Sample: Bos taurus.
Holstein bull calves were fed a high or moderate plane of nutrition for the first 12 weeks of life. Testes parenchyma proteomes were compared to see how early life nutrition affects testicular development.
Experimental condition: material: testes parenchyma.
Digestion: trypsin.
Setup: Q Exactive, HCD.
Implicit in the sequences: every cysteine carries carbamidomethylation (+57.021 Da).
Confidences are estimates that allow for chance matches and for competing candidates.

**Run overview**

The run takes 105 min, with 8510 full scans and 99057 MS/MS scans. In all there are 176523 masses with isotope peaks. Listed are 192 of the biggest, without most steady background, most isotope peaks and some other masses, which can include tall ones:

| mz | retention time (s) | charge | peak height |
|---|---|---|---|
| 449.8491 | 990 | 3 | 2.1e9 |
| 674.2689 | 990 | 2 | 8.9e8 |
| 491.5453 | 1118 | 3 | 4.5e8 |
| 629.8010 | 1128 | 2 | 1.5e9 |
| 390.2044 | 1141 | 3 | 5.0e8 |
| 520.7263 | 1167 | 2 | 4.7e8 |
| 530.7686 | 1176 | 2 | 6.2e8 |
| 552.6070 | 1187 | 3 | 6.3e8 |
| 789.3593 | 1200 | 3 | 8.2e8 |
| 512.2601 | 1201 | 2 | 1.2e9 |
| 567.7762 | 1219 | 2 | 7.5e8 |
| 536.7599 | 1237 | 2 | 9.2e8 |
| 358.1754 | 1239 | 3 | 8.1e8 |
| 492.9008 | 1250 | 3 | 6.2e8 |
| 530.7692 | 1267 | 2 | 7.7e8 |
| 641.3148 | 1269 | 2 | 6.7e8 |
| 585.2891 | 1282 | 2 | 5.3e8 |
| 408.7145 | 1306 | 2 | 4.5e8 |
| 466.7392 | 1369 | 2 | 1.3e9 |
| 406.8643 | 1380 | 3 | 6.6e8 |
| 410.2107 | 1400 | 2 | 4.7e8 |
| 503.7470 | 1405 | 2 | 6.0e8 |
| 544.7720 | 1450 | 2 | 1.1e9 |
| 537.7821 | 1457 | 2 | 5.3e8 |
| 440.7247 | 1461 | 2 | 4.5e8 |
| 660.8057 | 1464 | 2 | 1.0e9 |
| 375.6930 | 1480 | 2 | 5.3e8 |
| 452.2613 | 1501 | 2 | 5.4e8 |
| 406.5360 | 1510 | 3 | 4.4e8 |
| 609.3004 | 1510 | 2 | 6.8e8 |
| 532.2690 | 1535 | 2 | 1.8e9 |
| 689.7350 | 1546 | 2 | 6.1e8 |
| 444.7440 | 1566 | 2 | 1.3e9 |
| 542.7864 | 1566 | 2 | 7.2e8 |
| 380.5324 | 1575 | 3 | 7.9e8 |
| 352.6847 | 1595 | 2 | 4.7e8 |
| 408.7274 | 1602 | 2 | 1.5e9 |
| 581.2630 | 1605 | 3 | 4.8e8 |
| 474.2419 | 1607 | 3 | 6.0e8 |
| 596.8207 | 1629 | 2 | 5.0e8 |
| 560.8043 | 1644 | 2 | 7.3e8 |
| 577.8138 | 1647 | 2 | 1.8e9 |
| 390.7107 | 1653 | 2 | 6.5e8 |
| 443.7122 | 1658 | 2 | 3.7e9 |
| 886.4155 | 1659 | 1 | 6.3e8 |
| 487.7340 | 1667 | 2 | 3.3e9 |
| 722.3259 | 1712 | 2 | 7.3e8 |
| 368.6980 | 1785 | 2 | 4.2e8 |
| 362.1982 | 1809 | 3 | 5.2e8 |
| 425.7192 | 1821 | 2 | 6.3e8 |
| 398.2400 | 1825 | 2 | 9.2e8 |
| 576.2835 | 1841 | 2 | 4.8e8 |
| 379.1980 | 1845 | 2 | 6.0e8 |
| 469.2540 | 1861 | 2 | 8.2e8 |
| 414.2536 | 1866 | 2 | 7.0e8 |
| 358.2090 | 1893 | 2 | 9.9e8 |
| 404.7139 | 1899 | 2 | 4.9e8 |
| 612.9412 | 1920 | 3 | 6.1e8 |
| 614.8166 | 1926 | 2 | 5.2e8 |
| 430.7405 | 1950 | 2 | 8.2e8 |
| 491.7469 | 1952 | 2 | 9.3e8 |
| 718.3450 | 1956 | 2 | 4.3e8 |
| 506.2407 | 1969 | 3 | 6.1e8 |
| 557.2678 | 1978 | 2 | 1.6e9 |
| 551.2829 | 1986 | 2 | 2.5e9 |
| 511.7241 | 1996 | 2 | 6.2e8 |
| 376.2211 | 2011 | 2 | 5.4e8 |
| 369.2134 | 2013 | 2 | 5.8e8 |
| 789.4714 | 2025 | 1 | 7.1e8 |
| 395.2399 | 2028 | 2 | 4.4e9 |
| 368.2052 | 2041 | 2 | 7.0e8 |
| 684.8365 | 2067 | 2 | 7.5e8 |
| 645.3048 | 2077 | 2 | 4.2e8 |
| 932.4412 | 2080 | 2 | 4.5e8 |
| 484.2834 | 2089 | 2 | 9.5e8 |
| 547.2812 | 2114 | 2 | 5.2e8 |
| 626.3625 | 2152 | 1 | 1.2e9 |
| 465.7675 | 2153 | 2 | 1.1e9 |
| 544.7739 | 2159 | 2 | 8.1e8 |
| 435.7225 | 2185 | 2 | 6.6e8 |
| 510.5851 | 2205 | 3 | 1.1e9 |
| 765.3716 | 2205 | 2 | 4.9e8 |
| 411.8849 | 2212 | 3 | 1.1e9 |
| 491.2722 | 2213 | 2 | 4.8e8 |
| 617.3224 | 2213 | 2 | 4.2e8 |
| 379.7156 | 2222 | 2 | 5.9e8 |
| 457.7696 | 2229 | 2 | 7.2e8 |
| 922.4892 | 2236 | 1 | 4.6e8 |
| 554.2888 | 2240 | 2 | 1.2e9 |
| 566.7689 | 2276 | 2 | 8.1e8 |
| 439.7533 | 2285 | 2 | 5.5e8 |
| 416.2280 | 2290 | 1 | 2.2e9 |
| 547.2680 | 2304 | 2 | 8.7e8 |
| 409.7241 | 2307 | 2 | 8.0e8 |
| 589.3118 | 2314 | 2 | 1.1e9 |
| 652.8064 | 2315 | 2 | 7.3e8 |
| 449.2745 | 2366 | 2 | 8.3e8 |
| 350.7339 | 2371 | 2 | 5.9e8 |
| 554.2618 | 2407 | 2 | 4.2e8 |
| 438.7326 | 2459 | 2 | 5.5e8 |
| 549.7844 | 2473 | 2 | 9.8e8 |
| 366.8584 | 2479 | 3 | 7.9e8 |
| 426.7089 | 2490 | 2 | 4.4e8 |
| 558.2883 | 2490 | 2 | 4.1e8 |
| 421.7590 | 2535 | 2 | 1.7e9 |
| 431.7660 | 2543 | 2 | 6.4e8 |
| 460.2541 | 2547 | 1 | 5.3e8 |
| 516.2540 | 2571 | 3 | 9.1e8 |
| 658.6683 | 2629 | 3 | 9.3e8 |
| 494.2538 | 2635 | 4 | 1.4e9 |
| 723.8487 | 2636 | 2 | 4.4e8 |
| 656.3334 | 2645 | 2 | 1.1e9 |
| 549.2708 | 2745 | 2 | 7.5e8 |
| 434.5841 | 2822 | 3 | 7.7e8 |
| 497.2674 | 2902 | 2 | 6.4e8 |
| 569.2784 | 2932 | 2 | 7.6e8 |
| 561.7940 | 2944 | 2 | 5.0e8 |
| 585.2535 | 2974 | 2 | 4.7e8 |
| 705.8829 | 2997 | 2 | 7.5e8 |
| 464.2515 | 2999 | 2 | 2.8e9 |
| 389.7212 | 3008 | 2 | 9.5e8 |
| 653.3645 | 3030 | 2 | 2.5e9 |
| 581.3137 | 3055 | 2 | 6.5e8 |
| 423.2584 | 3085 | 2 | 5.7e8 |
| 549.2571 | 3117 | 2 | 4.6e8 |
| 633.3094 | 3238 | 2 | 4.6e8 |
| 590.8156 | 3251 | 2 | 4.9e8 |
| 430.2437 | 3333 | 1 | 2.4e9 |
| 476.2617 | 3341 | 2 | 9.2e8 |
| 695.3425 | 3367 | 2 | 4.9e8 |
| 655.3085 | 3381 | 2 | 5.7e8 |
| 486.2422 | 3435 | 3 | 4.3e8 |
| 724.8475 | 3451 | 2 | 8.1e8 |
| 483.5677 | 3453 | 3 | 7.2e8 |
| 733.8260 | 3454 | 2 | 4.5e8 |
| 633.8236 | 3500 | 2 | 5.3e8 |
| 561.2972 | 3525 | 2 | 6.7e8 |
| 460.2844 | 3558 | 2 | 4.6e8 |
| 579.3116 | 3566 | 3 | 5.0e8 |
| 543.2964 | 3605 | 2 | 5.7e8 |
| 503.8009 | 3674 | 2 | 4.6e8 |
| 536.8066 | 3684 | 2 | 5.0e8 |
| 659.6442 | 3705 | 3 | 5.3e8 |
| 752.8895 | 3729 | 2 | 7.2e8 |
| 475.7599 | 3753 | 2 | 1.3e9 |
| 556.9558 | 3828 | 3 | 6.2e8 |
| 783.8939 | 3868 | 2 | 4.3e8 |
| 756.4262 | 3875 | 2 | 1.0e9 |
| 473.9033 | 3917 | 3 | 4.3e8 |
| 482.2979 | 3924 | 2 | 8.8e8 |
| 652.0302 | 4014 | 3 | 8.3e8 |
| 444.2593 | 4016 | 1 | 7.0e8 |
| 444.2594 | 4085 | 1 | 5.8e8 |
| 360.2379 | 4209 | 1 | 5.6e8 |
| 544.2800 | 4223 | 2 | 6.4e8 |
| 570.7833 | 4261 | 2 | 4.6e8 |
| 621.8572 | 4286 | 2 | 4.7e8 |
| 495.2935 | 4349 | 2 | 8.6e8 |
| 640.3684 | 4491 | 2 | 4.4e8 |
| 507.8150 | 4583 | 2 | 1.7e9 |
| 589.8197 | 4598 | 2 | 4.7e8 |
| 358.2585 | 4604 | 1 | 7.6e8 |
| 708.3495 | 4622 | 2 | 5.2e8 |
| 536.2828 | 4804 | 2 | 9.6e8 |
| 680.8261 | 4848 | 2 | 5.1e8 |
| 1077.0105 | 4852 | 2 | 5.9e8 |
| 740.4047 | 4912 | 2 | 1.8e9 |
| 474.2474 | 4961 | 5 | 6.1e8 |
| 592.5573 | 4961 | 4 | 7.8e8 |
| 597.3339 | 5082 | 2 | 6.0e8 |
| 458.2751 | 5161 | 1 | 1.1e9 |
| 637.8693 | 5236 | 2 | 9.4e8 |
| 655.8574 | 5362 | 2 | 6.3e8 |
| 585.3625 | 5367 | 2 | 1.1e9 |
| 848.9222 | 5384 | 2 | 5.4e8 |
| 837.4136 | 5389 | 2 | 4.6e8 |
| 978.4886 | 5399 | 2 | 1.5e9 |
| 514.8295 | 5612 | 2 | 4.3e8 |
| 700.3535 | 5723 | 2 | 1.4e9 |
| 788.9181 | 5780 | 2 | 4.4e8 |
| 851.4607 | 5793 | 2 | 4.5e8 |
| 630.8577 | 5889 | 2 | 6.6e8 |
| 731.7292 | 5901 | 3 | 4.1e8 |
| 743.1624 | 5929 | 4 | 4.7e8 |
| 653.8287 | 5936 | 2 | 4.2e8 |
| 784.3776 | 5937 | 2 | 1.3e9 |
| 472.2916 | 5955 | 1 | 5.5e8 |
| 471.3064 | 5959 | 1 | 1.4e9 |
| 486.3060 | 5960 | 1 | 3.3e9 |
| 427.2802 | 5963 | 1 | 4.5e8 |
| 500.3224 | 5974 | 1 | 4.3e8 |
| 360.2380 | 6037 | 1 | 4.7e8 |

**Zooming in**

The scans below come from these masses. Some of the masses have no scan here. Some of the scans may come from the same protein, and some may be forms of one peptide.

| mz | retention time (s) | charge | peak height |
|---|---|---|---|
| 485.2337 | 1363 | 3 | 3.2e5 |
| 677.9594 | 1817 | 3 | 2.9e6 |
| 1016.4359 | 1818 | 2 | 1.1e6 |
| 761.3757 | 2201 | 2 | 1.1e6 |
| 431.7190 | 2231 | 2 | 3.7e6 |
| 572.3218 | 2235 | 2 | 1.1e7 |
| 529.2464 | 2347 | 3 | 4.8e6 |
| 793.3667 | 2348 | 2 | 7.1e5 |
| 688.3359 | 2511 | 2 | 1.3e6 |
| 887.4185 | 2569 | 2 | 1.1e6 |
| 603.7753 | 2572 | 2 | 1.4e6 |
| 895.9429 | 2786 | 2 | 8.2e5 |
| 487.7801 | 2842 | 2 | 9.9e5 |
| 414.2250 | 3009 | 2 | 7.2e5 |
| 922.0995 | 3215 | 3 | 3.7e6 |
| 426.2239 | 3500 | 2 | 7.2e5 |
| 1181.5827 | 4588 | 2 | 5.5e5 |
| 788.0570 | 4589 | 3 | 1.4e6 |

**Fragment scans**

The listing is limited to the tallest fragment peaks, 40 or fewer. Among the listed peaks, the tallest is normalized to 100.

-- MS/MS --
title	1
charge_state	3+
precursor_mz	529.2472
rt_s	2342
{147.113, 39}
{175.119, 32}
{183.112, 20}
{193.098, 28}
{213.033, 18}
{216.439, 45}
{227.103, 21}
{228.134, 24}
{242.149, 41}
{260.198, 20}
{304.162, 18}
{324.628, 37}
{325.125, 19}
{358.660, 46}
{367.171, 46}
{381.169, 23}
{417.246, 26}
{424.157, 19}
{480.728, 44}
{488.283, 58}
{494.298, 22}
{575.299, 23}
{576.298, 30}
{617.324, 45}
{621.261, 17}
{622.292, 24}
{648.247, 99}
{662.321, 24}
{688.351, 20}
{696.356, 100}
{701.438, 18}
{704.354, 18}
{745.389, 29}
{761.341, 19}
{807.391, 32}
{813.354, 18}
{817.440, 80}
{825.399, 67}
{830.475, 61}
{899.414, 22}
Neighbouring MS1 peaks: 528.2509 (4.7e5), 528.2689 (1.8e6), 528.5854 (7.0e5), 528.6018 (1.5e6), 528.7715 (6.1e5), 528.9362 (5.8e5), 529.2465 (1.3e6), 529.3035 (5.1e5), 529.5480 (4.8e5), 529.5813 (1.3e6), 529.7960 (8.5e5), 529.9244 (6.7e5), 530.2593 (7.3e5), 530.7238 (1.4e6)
Assignment: SHHDGNIESDSFLK
P(correct): 90%
Other contenders: nothing close
From: Protein SON (SON, F1MYN8)
Ion assignments:
  696.356 y6
  648.247 b6
  825.399 y7
  147.113 y1
  324.628 b6++
  807.391 y7-H2O
  381.169 b7++
  494.298 y4
  260.198 y2
  424.157 HDGN internal

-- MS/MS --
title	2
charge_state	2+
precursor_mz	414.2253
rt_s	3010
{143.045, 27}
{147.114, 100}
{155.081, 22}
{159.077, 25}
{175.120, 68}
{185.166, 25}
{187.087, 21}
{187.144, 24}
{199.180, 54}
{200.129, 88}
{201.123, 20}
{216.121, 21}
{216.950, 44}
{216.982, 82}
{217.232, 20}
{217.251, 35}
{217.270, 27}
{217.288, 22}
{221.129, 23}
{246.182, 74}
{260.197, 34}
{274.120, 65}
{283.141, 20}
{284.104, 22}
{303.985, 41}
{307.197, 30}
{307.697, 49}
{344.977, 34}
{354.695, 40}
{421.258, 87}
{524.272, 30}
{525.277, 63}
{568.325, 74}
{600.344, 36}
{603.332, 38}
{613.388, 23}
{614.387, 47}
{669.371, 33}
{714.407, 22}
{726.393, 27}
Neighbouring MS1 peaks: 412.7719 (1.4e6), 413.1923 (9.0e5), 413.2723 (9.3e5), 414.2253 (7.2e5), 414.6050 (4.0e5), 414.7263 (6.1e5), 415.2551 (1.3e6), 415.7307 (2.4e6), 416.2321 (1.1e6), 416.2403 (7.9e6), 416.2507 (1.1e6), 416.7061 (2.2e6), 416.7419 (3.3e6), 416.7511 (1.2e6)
Assignment: TGTFFVR
P(correct): 99%
Other contenders: nothing close
From: Zinc finger protein 280C (ZNF280C, F1N3D2)
Ion assignments:
  421.258 y3
  568.325 y4
  175.120 y1
  354.695 y6-H2O++
  669.371 y5
  726.393 y6
  159.077 b2

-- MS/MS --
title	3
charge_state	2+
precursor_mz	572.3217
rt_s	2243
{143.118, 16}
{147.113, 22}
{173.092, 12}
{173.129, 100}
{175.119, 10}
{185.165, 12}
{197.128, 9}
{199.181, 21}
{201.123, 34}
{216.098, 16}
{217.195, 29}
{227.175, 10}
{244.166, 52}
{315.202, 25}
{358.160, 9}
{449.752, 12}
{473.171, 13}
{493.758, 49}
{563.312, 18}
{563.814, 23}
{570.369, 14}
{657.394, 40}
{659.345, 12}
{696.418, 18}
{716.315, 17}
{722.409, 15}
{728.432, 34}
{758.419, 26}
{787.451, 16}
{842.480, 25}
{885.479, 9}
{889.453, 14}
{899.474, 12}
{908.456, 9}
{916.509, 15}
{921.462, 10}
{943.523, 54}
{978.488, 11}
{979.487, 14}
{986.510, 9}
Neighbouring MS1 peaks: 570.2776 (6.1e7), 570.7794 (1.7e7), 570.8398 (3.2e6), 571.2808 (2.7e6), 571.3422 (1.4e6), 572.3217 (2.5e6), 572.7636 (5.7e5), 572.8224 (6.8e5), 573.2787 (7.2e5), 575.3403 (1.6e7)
Assignment: SITNASAAIAPK
P(correct): 99%
Other contenders: nothing close
From: Phylloquinone omega-hydroxylase CYP4F2-like (LOC507615, A0AAA9S7M4)
Ion assignments:
  173.129 a2
  943.523 y10
  244.166 y2
  657.394 y7
  201.123 b2
  728.432 y8
  842.480 y9
  315.202 y3
  563.814 precursor-NH3++
  147.113 y1
  563.312 precursor-H2O++
  216.098 TN internal
Further peaks fit a co-eluting peptide: SAPMVNDGVVR, charge 2, m/z 572.79; its peaks: y1 175.119, y6 659.345, y7 758.419, y8 889.453, y9 986.510

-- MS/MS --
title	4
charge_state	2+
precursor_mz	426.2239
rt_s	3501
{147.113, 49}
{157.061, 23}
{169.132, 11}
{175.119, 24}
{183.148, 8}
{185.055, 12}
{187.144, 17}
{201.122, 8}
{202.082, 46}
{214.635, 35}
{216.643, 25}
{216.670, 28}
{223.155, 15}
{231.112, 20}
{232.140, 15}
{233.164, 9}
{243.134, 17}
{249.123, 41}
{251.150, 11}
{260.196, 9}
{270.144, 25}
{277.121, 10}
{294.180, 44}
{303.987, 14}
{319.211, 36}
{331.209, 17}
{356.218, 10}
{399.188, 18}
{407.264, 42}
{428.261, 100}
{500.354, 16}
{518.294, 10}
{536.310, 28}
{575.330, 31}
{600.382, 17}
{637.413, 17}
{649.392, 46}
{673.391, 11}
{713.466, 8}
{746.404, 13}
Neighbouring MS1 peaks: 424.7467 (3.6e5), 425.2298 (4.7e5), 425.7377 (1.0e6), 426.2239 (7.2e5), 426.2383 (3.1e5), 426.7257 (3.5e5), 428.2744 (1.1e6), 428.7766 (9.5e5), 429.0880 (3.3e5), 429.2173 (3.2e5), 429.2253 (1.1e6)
Assignment: EFFPVGR
P(correct): 98%
Other contenders: nothing close
From: Quinone oxidoreductase-like protein 1 (CRYZL1, Q59A28)
Ion assignments:
  428.261 y4
  249.123 a2
  214.635 y4++
  575.330 y5
  175.119 y1
  331.209 y3
  232.140 y2
  277.121 b2

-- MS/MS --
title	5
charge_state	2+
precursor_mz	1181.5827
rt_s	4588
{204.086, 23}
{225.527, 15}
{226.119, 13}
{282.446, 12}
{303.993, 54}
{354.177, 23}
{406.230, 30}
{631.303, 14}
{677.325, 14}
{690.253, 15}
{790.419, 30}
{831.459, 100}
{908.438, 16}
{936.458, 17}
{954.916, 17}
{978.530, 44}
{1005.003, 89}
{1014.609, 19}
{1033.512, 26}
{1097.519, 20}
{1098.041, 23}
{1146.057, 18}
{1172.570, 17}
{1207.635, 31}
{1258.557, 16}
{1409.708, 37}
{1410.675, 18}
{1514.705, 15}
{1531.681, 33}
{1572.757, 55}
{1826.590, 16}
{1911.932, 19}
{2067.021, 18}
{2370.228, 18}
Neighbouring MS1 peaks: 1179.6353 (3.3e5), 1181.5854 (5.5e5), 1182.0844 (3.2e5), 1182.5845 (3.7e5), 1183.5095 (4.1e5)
Assignment: APQGPPEIYSDTQFPSLQSTAK
P(correct): 99%
Other contenders: nothing close
From: CDV3 homolog (CDV3, E1BEM3)
Ion assignments:
  831.459 y8
  1005.003 y18++
  1572.757 y14
  978.530 y9
  1409.708 y13
  1207.635 y11
  790.419 b8
  406.230 y4
  1033.512 y19++
  354.177 b4
  1097.519 y20++
  1911.932 y17
  1146.057 y21++
  936.458 b9-NH3
  1172.570 precursor-H2O++
  1514.705 b14-NH3
  677.325 b7
  226.119 PQ internal

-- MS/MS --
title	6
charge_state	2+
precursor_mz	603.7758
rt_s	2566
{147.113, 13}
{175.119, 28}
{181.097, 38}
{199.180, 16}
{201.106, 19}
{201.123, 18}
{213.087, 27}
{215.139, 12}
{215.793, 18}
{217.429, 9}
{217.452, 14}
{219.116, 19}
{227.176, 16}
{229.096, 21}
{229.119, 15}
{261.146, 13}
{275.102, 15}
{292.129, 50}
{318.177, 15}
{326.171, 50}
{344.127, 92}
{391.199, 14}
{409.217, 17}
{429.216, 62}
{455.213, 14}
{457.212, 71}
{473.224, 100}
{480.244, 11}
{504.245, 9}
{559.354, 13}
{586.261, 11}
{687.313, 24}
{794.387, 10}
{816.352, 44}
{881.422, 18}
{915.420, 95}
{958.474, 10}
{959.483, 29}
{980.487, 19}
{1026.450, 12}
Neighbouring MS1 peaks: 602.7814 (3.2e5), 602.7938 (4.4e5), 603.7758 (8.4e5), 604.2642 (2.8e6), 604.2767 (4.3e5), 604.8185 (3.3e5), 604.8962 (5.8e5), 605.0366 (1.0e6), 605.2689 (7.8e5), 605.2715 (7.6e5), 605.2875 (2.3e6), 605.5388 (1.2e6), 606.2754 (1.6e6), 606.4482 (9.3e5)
Assignment: YQVEYDAYR
P(correct): 99%
Other contenders: nothing close
From: Transmembrane protein 11, mitochondrial (TMEM11, A5D7N3)
Ion assignments:
  915.420 y7
  292.129 b2
  816.352 y6
  175.119 y1
  687.313 y5
  409.217 y3
  275.102 b2-NH3
  391.199 b3
  1026.450 y8-NH3

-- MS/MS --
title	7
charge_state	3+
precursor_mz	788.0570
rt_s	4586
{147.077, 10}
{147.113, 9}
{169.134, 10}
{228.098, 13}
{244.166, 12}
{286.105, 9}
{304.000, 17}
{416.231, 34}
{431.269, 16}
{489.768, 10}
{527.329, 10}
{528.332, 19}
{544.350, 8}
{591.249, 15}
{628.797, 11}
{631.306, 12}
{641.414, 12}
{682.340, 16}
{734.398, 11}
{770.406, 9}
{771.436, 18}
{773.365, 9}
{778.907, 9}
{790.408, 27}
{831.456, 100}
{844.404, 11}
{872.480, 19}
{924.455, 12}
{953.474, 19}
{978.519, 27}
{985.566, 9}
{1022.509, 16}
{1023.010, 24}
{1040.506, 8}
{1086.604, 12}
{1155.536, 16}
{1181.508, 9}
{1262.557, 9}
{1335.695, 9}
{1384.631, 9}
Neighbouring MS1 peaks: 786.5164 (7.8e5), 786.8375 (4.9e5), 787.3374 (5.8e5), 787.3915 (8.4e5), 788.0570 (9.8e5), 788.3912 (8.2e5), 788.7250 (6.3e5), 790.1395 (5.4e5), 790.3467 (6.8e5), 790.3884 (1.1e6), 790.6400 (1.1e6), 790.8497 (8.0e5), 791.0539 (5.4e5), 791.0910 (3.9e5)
The same neutral mass as scan 5, at another charge and at about the same time. Recurring here: scan 5's b8, y8 and y9.
Assignment: APQGPPEIYSDTQFPSLQSTAK
P(correct): 90%
Other contenders: nothing close
From: CDV3 homolog (CDV3, E1BEM3)
Ion assignments:
  831.456 y8
  416.231 y8++
  978.519 y9
  790.408 b8
  953.474 b9
  1155.536 b11
  1022.509 b10-H2O
  734.398 y7
  489.768 y9++
  147.113 y1
  1384.631 b13
  1040.506 b10

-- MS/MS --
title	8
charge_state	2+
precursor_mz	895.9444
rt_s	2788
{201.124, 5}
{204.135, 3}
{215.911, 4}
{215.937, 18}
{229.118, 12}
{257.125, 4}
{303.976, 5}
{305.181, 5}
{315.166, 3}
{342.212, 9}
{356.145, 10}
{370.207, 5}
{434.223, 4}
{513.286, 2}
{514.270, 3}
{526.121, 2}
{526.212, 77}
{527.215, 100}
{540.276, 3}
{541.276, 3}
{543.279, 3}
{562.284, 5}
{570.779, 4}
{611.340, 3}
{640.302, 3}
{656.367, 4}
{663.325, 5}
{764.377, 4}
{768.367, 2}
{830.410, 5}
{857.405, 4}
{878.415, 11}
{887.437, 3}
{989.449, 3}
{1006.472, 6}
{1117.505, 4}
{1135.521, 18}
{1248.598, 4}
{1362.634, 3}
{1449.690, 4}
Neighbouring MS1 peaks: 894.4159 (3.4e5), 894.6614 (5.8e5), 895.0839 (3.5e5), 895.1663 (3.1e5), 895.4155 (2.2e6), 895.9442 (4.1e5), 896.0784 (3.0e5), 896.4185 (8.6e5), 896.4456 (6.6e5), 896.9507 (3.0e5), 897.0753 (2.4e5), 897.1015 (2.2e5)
Assignment: VELSNIEQNTTGAETGK
P(correct): 99%
Other contenders: nothing close
From: Zinc finger protein 280C (ZNF280C, F1N3D2)
Ion assignments:
  1135.521 y11
  229.118 b2
  878.415 y9
  1006.472 y10
  201.124 a2
  663.325 y7
  305.181 y3
  562.284 y6
  1449.690 y14
  434.223 y4
  1248.598 y12
  656.367 b6
  764.377 y8
  1117.505 y11-H2O
  315.166 LSN internal
  887.437 precursor-NH3++
  989.449 y10-NH3
  204.135 y2
  1362.634 y13
  543.279 b5
  768.367 b7-NH3

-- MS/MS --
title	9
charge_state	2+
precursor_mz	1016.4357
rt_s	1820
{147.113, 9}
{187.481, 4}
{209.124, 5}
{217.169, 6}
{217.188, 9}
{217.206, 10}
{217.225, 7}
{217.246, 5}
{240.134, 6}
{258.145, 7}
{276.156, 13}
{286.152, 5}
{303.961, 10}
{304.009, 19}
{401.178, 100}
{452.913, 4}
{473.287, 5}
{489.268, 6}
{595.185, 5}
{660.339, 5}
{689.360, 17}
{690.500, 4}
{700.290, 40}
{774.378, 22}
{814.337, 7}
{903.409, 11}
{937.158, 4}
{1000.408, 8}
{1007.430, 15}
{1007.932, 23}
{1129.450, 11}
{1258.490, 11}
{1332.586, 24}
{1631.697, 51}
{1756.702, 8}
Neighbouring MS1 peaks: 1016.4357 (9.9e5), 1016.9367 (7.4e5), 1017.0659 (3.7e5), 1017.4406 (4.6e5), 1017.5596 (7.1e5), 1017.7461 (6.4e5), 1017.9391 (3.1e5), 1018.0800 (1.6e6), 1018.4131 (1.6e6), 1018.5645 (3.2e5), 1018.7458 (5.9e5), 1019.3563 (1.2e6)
Assignment: REDPSDNWEEGGGGGGGVEK
P(correct): 99%
Other contenders: nothing close
From: CDV3 homolog (CDV3, E1BEM3)
Ion assignments:
  401.178 b3
  1631.697 y17
  700.290 b6
  1332.586 y14
  1007.932 precursor-NH3++
  774.378 y10
  1007.430 precursor-H2O++
  276.156 y2
  903.409 y11
  1258.490 b10
  1129.450 b9
  147.113 y1
  1000.408 b8
  1756.702 b18
  814.337 b7
  258.145 y2-H2O
  489.268 y5
  660.339 y8
  286.152 b2

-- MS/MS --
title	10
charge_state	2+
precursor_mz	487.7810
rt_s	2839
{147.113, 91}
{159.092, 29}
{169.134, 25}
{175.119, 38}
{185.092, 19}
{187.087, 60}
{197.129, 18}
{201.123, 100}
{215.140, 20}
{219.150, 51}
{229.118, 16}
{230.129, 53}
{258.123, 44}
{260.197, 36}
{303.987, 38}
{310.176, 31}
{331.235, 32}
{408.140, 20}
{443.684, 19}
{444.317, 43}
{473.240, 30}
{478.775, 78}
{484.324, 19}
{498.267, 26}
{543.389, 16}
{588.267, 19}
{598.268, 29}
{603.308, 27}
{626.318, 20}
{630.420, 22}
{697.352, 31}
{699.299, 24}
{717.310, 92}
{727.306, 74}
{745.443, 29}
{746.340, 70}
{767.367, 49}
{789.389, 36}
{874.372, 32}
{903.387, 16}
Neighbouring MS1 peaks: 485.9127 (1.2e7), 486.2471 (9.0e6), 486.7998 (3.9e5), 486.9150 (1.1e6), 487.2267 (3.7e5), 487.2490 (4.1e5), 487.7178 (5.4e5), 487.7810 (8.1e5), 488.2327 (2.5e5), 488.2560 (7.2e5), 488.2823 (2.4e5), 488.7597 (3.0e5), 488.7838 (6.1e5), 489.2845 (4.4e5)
Assignment: QTDSVLALK
P(correct): 99%
Other contenders: nothing close
From: Conserved oligomeric Golgi complex subunit 3 (COG3, E1BGA6)
Ion assignments:
  147.113 y1
  478.775 precursor-H2O++
  444.317 y4
  260.197 y2
  331.235 y3
  697.352 b7-H2O
  745.443 y7
  630.420 y6
  626.318 b6-H2O
  543.389 y5
Further peaks fit a co-eluting peptide: AWEDYYK, charge 2, m/z 487.72; its peaks: b2 258.123, y2 310.176, y3 473.240, y4 588.267, y5 717.310, y6 903.387

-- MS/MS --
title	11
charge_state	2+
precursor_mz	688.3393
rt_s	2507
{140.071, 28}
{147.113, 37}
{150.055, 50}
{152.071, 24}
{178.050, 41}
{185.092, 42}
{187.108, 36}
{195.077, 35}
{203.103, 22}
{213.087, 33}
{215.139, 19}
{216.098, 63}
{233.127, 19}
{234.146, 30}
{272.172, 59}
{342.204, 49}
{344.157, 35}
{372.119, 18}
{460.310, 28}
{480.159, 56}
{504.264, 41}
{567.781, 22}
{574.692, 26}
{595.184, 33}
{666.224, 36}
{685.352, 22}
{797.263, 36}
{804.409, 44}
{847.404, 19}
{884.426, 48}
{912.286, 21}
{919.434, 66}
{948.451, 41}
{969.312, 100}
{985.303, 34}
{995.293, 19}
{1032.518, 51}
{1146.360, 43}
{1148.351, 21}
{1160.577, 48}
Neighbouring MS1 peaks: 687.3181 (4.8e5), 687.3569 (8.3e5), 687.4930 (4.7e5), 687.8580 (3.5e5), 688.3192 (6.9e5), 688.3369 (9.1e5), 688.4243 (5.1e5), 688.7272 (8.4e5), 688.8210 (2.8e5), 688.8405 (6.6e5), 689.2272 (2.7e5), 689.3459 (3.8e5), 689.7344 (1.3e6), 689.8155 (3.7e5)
Assignment: SQQLDSNVTMPR
P(correct): 90%
Other contenders: nothing close
From: Gem-associated protein 2 (GEMIN2, A0AAA9TA05)
Ion assignments:
  919.434 y8
  216.098 b2
  272.172 y2
  1032.518 y9
  1160.577 y10
  804.409 y7
  504.264 y4
  344.157 b3

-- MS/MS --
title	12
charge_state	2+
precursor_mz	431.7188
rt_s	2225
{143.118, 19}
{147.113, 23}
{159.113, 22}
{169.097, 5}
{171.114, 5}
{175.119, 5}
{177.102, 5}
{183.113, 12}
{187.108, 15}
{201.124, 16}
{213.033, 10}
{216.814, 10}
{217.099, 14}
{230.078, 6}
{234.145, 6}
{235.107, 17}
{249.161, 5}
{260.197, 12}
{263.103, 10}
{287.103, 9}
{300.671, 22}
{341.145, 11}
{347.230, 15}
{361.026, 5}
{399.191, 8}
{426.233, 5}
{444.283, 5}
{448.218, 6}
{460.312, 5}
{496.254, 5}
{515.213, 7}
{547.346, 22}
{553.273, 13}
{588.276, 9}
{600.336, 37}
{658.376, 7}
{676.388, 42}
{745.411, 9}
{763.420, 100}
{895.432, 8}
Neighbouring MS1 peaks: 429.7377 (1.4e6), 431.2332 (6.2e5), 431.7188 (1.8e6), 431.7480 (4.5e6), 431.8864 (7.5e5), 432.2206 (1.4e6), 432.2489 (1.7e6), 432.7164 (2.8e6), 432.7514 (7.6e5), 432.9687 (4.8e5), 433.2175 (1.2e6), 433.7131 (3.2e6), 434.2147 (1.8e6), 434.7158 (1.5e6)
Assignment: FDPNEIK
P(correct): 35%
Other contenders: FDPENIK [25%]
Ion assignments under the best match:
  600.336 y5
  147.113 y1
  300.671 y5++
  235.107 a2
  260.197 y2
  341.145 PNE internal
  263.103 b2
Further peaks fit a co-eluting peptide: VSESLSLK, charge 2, m/z 431.75; its peaks: b2 187.108, y3 347.230, y4 460.312, y5 547.346, y6 676.388, y7 763.420

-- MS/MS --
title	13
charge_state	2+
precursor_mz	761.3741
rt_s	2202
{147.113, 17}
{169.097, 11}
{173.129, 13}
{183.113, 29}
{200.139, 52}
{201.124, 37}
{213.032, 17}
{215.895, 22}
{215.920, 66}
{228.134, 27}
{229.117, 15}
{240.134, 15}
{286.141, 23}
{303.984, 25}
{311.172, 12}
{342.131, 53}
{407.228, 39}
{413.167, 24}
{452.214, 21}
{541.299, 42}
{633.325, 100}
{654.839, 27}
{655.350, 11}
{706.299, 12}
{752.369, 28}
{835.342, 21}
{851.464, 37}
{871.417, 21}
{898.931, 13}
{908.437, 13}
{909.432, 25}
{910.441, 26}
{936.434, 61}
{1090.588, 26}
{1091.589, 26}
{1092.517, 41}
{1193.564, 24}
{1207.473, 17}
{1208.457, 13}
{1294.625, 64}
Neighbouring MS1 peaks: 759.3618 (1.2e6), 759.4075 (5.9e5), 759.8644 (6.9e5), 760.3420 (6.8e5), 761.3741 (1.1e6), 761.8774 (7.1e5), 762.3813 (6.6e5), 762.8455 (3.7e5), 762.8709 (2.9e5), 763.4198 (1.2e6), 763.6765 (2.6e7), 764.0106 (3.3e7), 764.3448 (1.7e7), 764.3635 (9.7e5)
Assignment: QVTTGVSTDPEPYK
P(correct): 99%
Other contenders: nothing close
From: Ig-like domain-containing protein (A5PK93)
Ion assignments:
  633.325 y5
  1294.625 y12
  936.434 y8
  342.131 DPE internal
  200.139 a2
  1092.517 y10
  407.228 y3
  201.124 VT internal
  183.113 VT-H2O internal
  752.369 precursor-H2O++
  228.134 b2
  1193.564 y11
  871.417 b9-H2O
  147.113 y1
  173.129 VT-CO internal
  311.172 b3-H2O
  655.350 b7-H2O

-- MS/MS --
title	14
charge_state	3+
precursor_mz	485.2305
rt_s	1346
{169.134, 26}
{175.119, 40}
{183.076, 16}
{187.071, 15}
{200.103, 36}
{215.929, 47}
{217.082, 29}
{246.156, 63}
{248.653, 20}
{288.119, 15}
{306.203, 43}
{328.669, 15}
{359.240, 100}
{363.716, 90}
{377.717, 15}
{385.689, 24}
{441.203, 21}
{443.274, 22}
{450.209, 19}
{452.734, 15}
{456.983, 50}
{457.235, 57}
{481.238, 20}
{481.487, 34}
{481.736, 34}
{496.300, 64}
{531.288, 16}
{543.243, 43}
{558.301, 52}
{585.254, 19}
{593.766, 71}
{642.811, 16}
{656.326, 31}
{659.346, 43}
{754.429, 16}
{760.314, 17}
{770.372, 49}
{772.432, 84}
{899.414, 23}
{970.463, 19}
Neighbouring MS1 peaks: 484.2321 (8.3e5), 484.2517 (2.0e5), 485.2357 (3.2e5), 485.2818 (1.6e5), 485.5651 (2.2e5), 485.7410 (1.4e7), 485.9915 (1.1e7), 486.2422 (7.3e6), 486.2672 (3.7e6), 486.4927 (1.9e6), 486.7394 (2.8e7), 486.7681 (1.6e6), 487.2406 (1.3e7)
Assignment: no confident match
A peptide near this m/z would explain some peaks: DGTRKPVTDAENCHLAR, charge 4, m/z 485.74; its peaks: y1 175.119, y2 246.156, y3 359.240, y4 496.300, b5 558.301, y5 656.326, y6 770.372, y7 899.414

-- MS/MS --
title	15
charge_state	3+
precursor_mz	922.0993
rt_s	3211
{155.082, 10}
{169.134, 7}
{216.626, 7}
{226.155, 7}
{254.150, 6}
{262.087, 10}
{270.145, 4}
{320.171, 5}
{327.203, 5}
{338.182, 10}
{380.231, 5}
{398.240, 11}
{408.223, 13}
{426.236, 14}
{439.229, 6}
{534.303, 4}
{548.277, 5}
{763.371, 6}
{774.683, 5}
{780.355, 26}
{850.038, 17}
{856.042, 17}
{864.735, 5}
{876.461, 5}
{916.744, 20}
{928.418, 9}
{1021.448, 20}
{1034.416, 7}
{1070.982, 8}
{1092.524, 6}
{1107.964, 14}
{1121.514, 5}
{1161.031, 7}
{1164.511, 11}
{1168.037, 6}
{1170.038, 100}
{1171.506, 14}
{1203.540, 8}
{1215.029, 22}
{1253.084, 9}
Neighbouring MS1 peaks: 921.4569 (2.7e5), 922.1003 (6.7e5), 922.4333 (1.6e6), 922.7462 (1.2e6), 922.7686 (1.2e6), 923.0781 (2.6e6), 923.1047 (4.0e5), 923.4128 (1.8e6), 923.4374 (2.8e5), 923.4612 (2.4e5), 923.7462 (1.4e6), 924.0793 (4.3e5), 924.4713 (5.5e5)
Assignment: ATGPVPTVGEGYGYGHESELSQGSSAAR
P(correct): 90%
Other contenders: nothing close
From: RNA-binding protein 4 (RBM4, Q3MHX3)
Ion assignments:
  1170.038 y23++
  1021.448 y20++
  426.236 b5
  408.223 b5-H2O
  398.240 a5
  155.082 b2-H2O
  928.418 y18++
  1070.982 y21++
  1203.540 y12-H2O
  1161.031 y23-H2O++
  763.371 y8
  254.150 GPV internal
  1092.524 y11
  1121.514 y22++
  876.461 y9
  548.277 y6
  864.735 y26+++

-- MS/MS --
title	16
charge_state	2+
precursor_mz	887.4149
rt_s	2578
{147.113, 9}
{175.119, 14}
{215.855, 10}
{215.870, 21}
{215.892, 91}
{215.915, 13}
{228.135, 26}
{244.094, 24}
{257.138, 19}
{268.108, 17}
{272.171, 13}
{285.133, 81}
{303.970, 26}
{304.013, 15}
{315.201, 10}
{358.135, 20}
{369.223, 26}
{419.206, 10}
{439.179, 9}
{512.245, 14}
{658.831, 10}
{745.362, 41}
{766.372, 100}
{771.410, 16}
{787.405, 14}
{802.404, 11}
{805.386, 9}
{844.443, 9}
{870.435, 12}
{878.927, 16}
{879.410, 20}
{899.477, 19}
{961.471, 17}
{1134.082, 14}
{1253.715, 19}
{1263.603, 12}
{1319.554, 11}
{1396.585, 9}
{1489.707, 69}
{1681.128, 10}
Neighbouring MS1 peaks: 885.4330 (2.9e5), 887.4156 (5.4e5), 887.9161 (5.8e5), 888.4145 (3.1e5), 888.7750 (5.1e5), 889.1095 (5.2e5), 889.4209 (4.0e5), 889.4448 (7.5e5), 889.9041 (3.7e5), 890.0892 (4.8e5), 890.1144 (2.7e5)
Assignment: FHPESQSSSPEAAFPR
P(correct): 90%
Other contenders: nothing close
From: Zinc finger protein 280C (ZNF280C, F1N3D2)
Ion assignments:
  285.133 b2
  1489.707 y14
  745.362 y14++
  257.138 a2
  961.471 y9
  787.405 y7
  175.119 y1
  272.171 y2
  1263.603 y12

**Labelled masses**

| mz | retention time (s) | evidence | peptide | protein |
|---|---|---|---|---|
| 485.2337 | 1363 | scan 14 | unknown | - |
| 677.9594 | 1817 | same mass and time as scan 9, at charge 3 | REDPSDNWEEGGGGGGGVEK | CDV3 |
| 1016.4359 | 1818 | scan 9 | REDPSDNWEEGGGGGGGVEK | CDV3 |
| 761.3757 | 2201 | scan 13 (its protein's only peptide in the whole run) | QVTTGVSTDPEPYK | Ig-like domain-containing protein (A5PK93) (rests on one peptide) |
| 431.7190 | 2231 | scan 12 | FDPNEIK (only a guess) | - |
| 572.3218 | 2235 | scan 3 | SITNASAAIAPK | Phylloquinone omega-hydroxylase CYP4F2-like (A0AAA9S7M4) |
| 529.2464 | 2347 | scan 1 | SHHDGNIESDSFLK | SON |
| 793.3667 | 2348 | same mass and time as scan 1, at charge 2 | SHHDGNIESDSFLK | SON |
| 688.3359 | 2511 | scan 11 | SQQLDSNVTMPR | GEMIN2 |
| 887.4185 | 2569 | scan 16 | FHPESQSSSPEAAFPR | ZNF280C |
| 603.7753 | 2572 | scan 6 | YQVEYDAYR | TMEM11 |
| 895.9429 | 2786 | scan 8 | VELSNIEQNTTGAETGK | ZNF280C |
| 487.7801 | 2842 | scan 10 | QTDSVLALK | COG3 |
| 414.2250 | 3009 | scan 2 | TGTFFVR | ZNF280C |
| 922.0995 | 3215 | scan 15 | ATGPVPTVGEGYGYGHESELSQGSSAAR | RBM4 |
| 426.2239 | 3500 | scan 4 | EFFPVGR | CRYZL1 |
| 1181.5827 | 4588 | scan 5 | APQGPPEIYSDTQFPSLQSTAK | CDV3 |
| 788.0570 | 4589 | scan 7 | APQGPPEIYSDTQFPSLQSTAK | CDV3 |

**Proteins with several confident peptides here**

- Scans 2, 8 and 16: 3 peptides of Zinc finger protein 280C (ZNF280C, F1N3D2). These scans cover residues 75-90, 213-219 and 255-271 of its 717 residues.
- Scans 5, 7 and 9: 2 peptides of CDV3 homolog (CDV3, E1BEM3). These scans cover residues 117-136 and 182-203 of its 258 residues.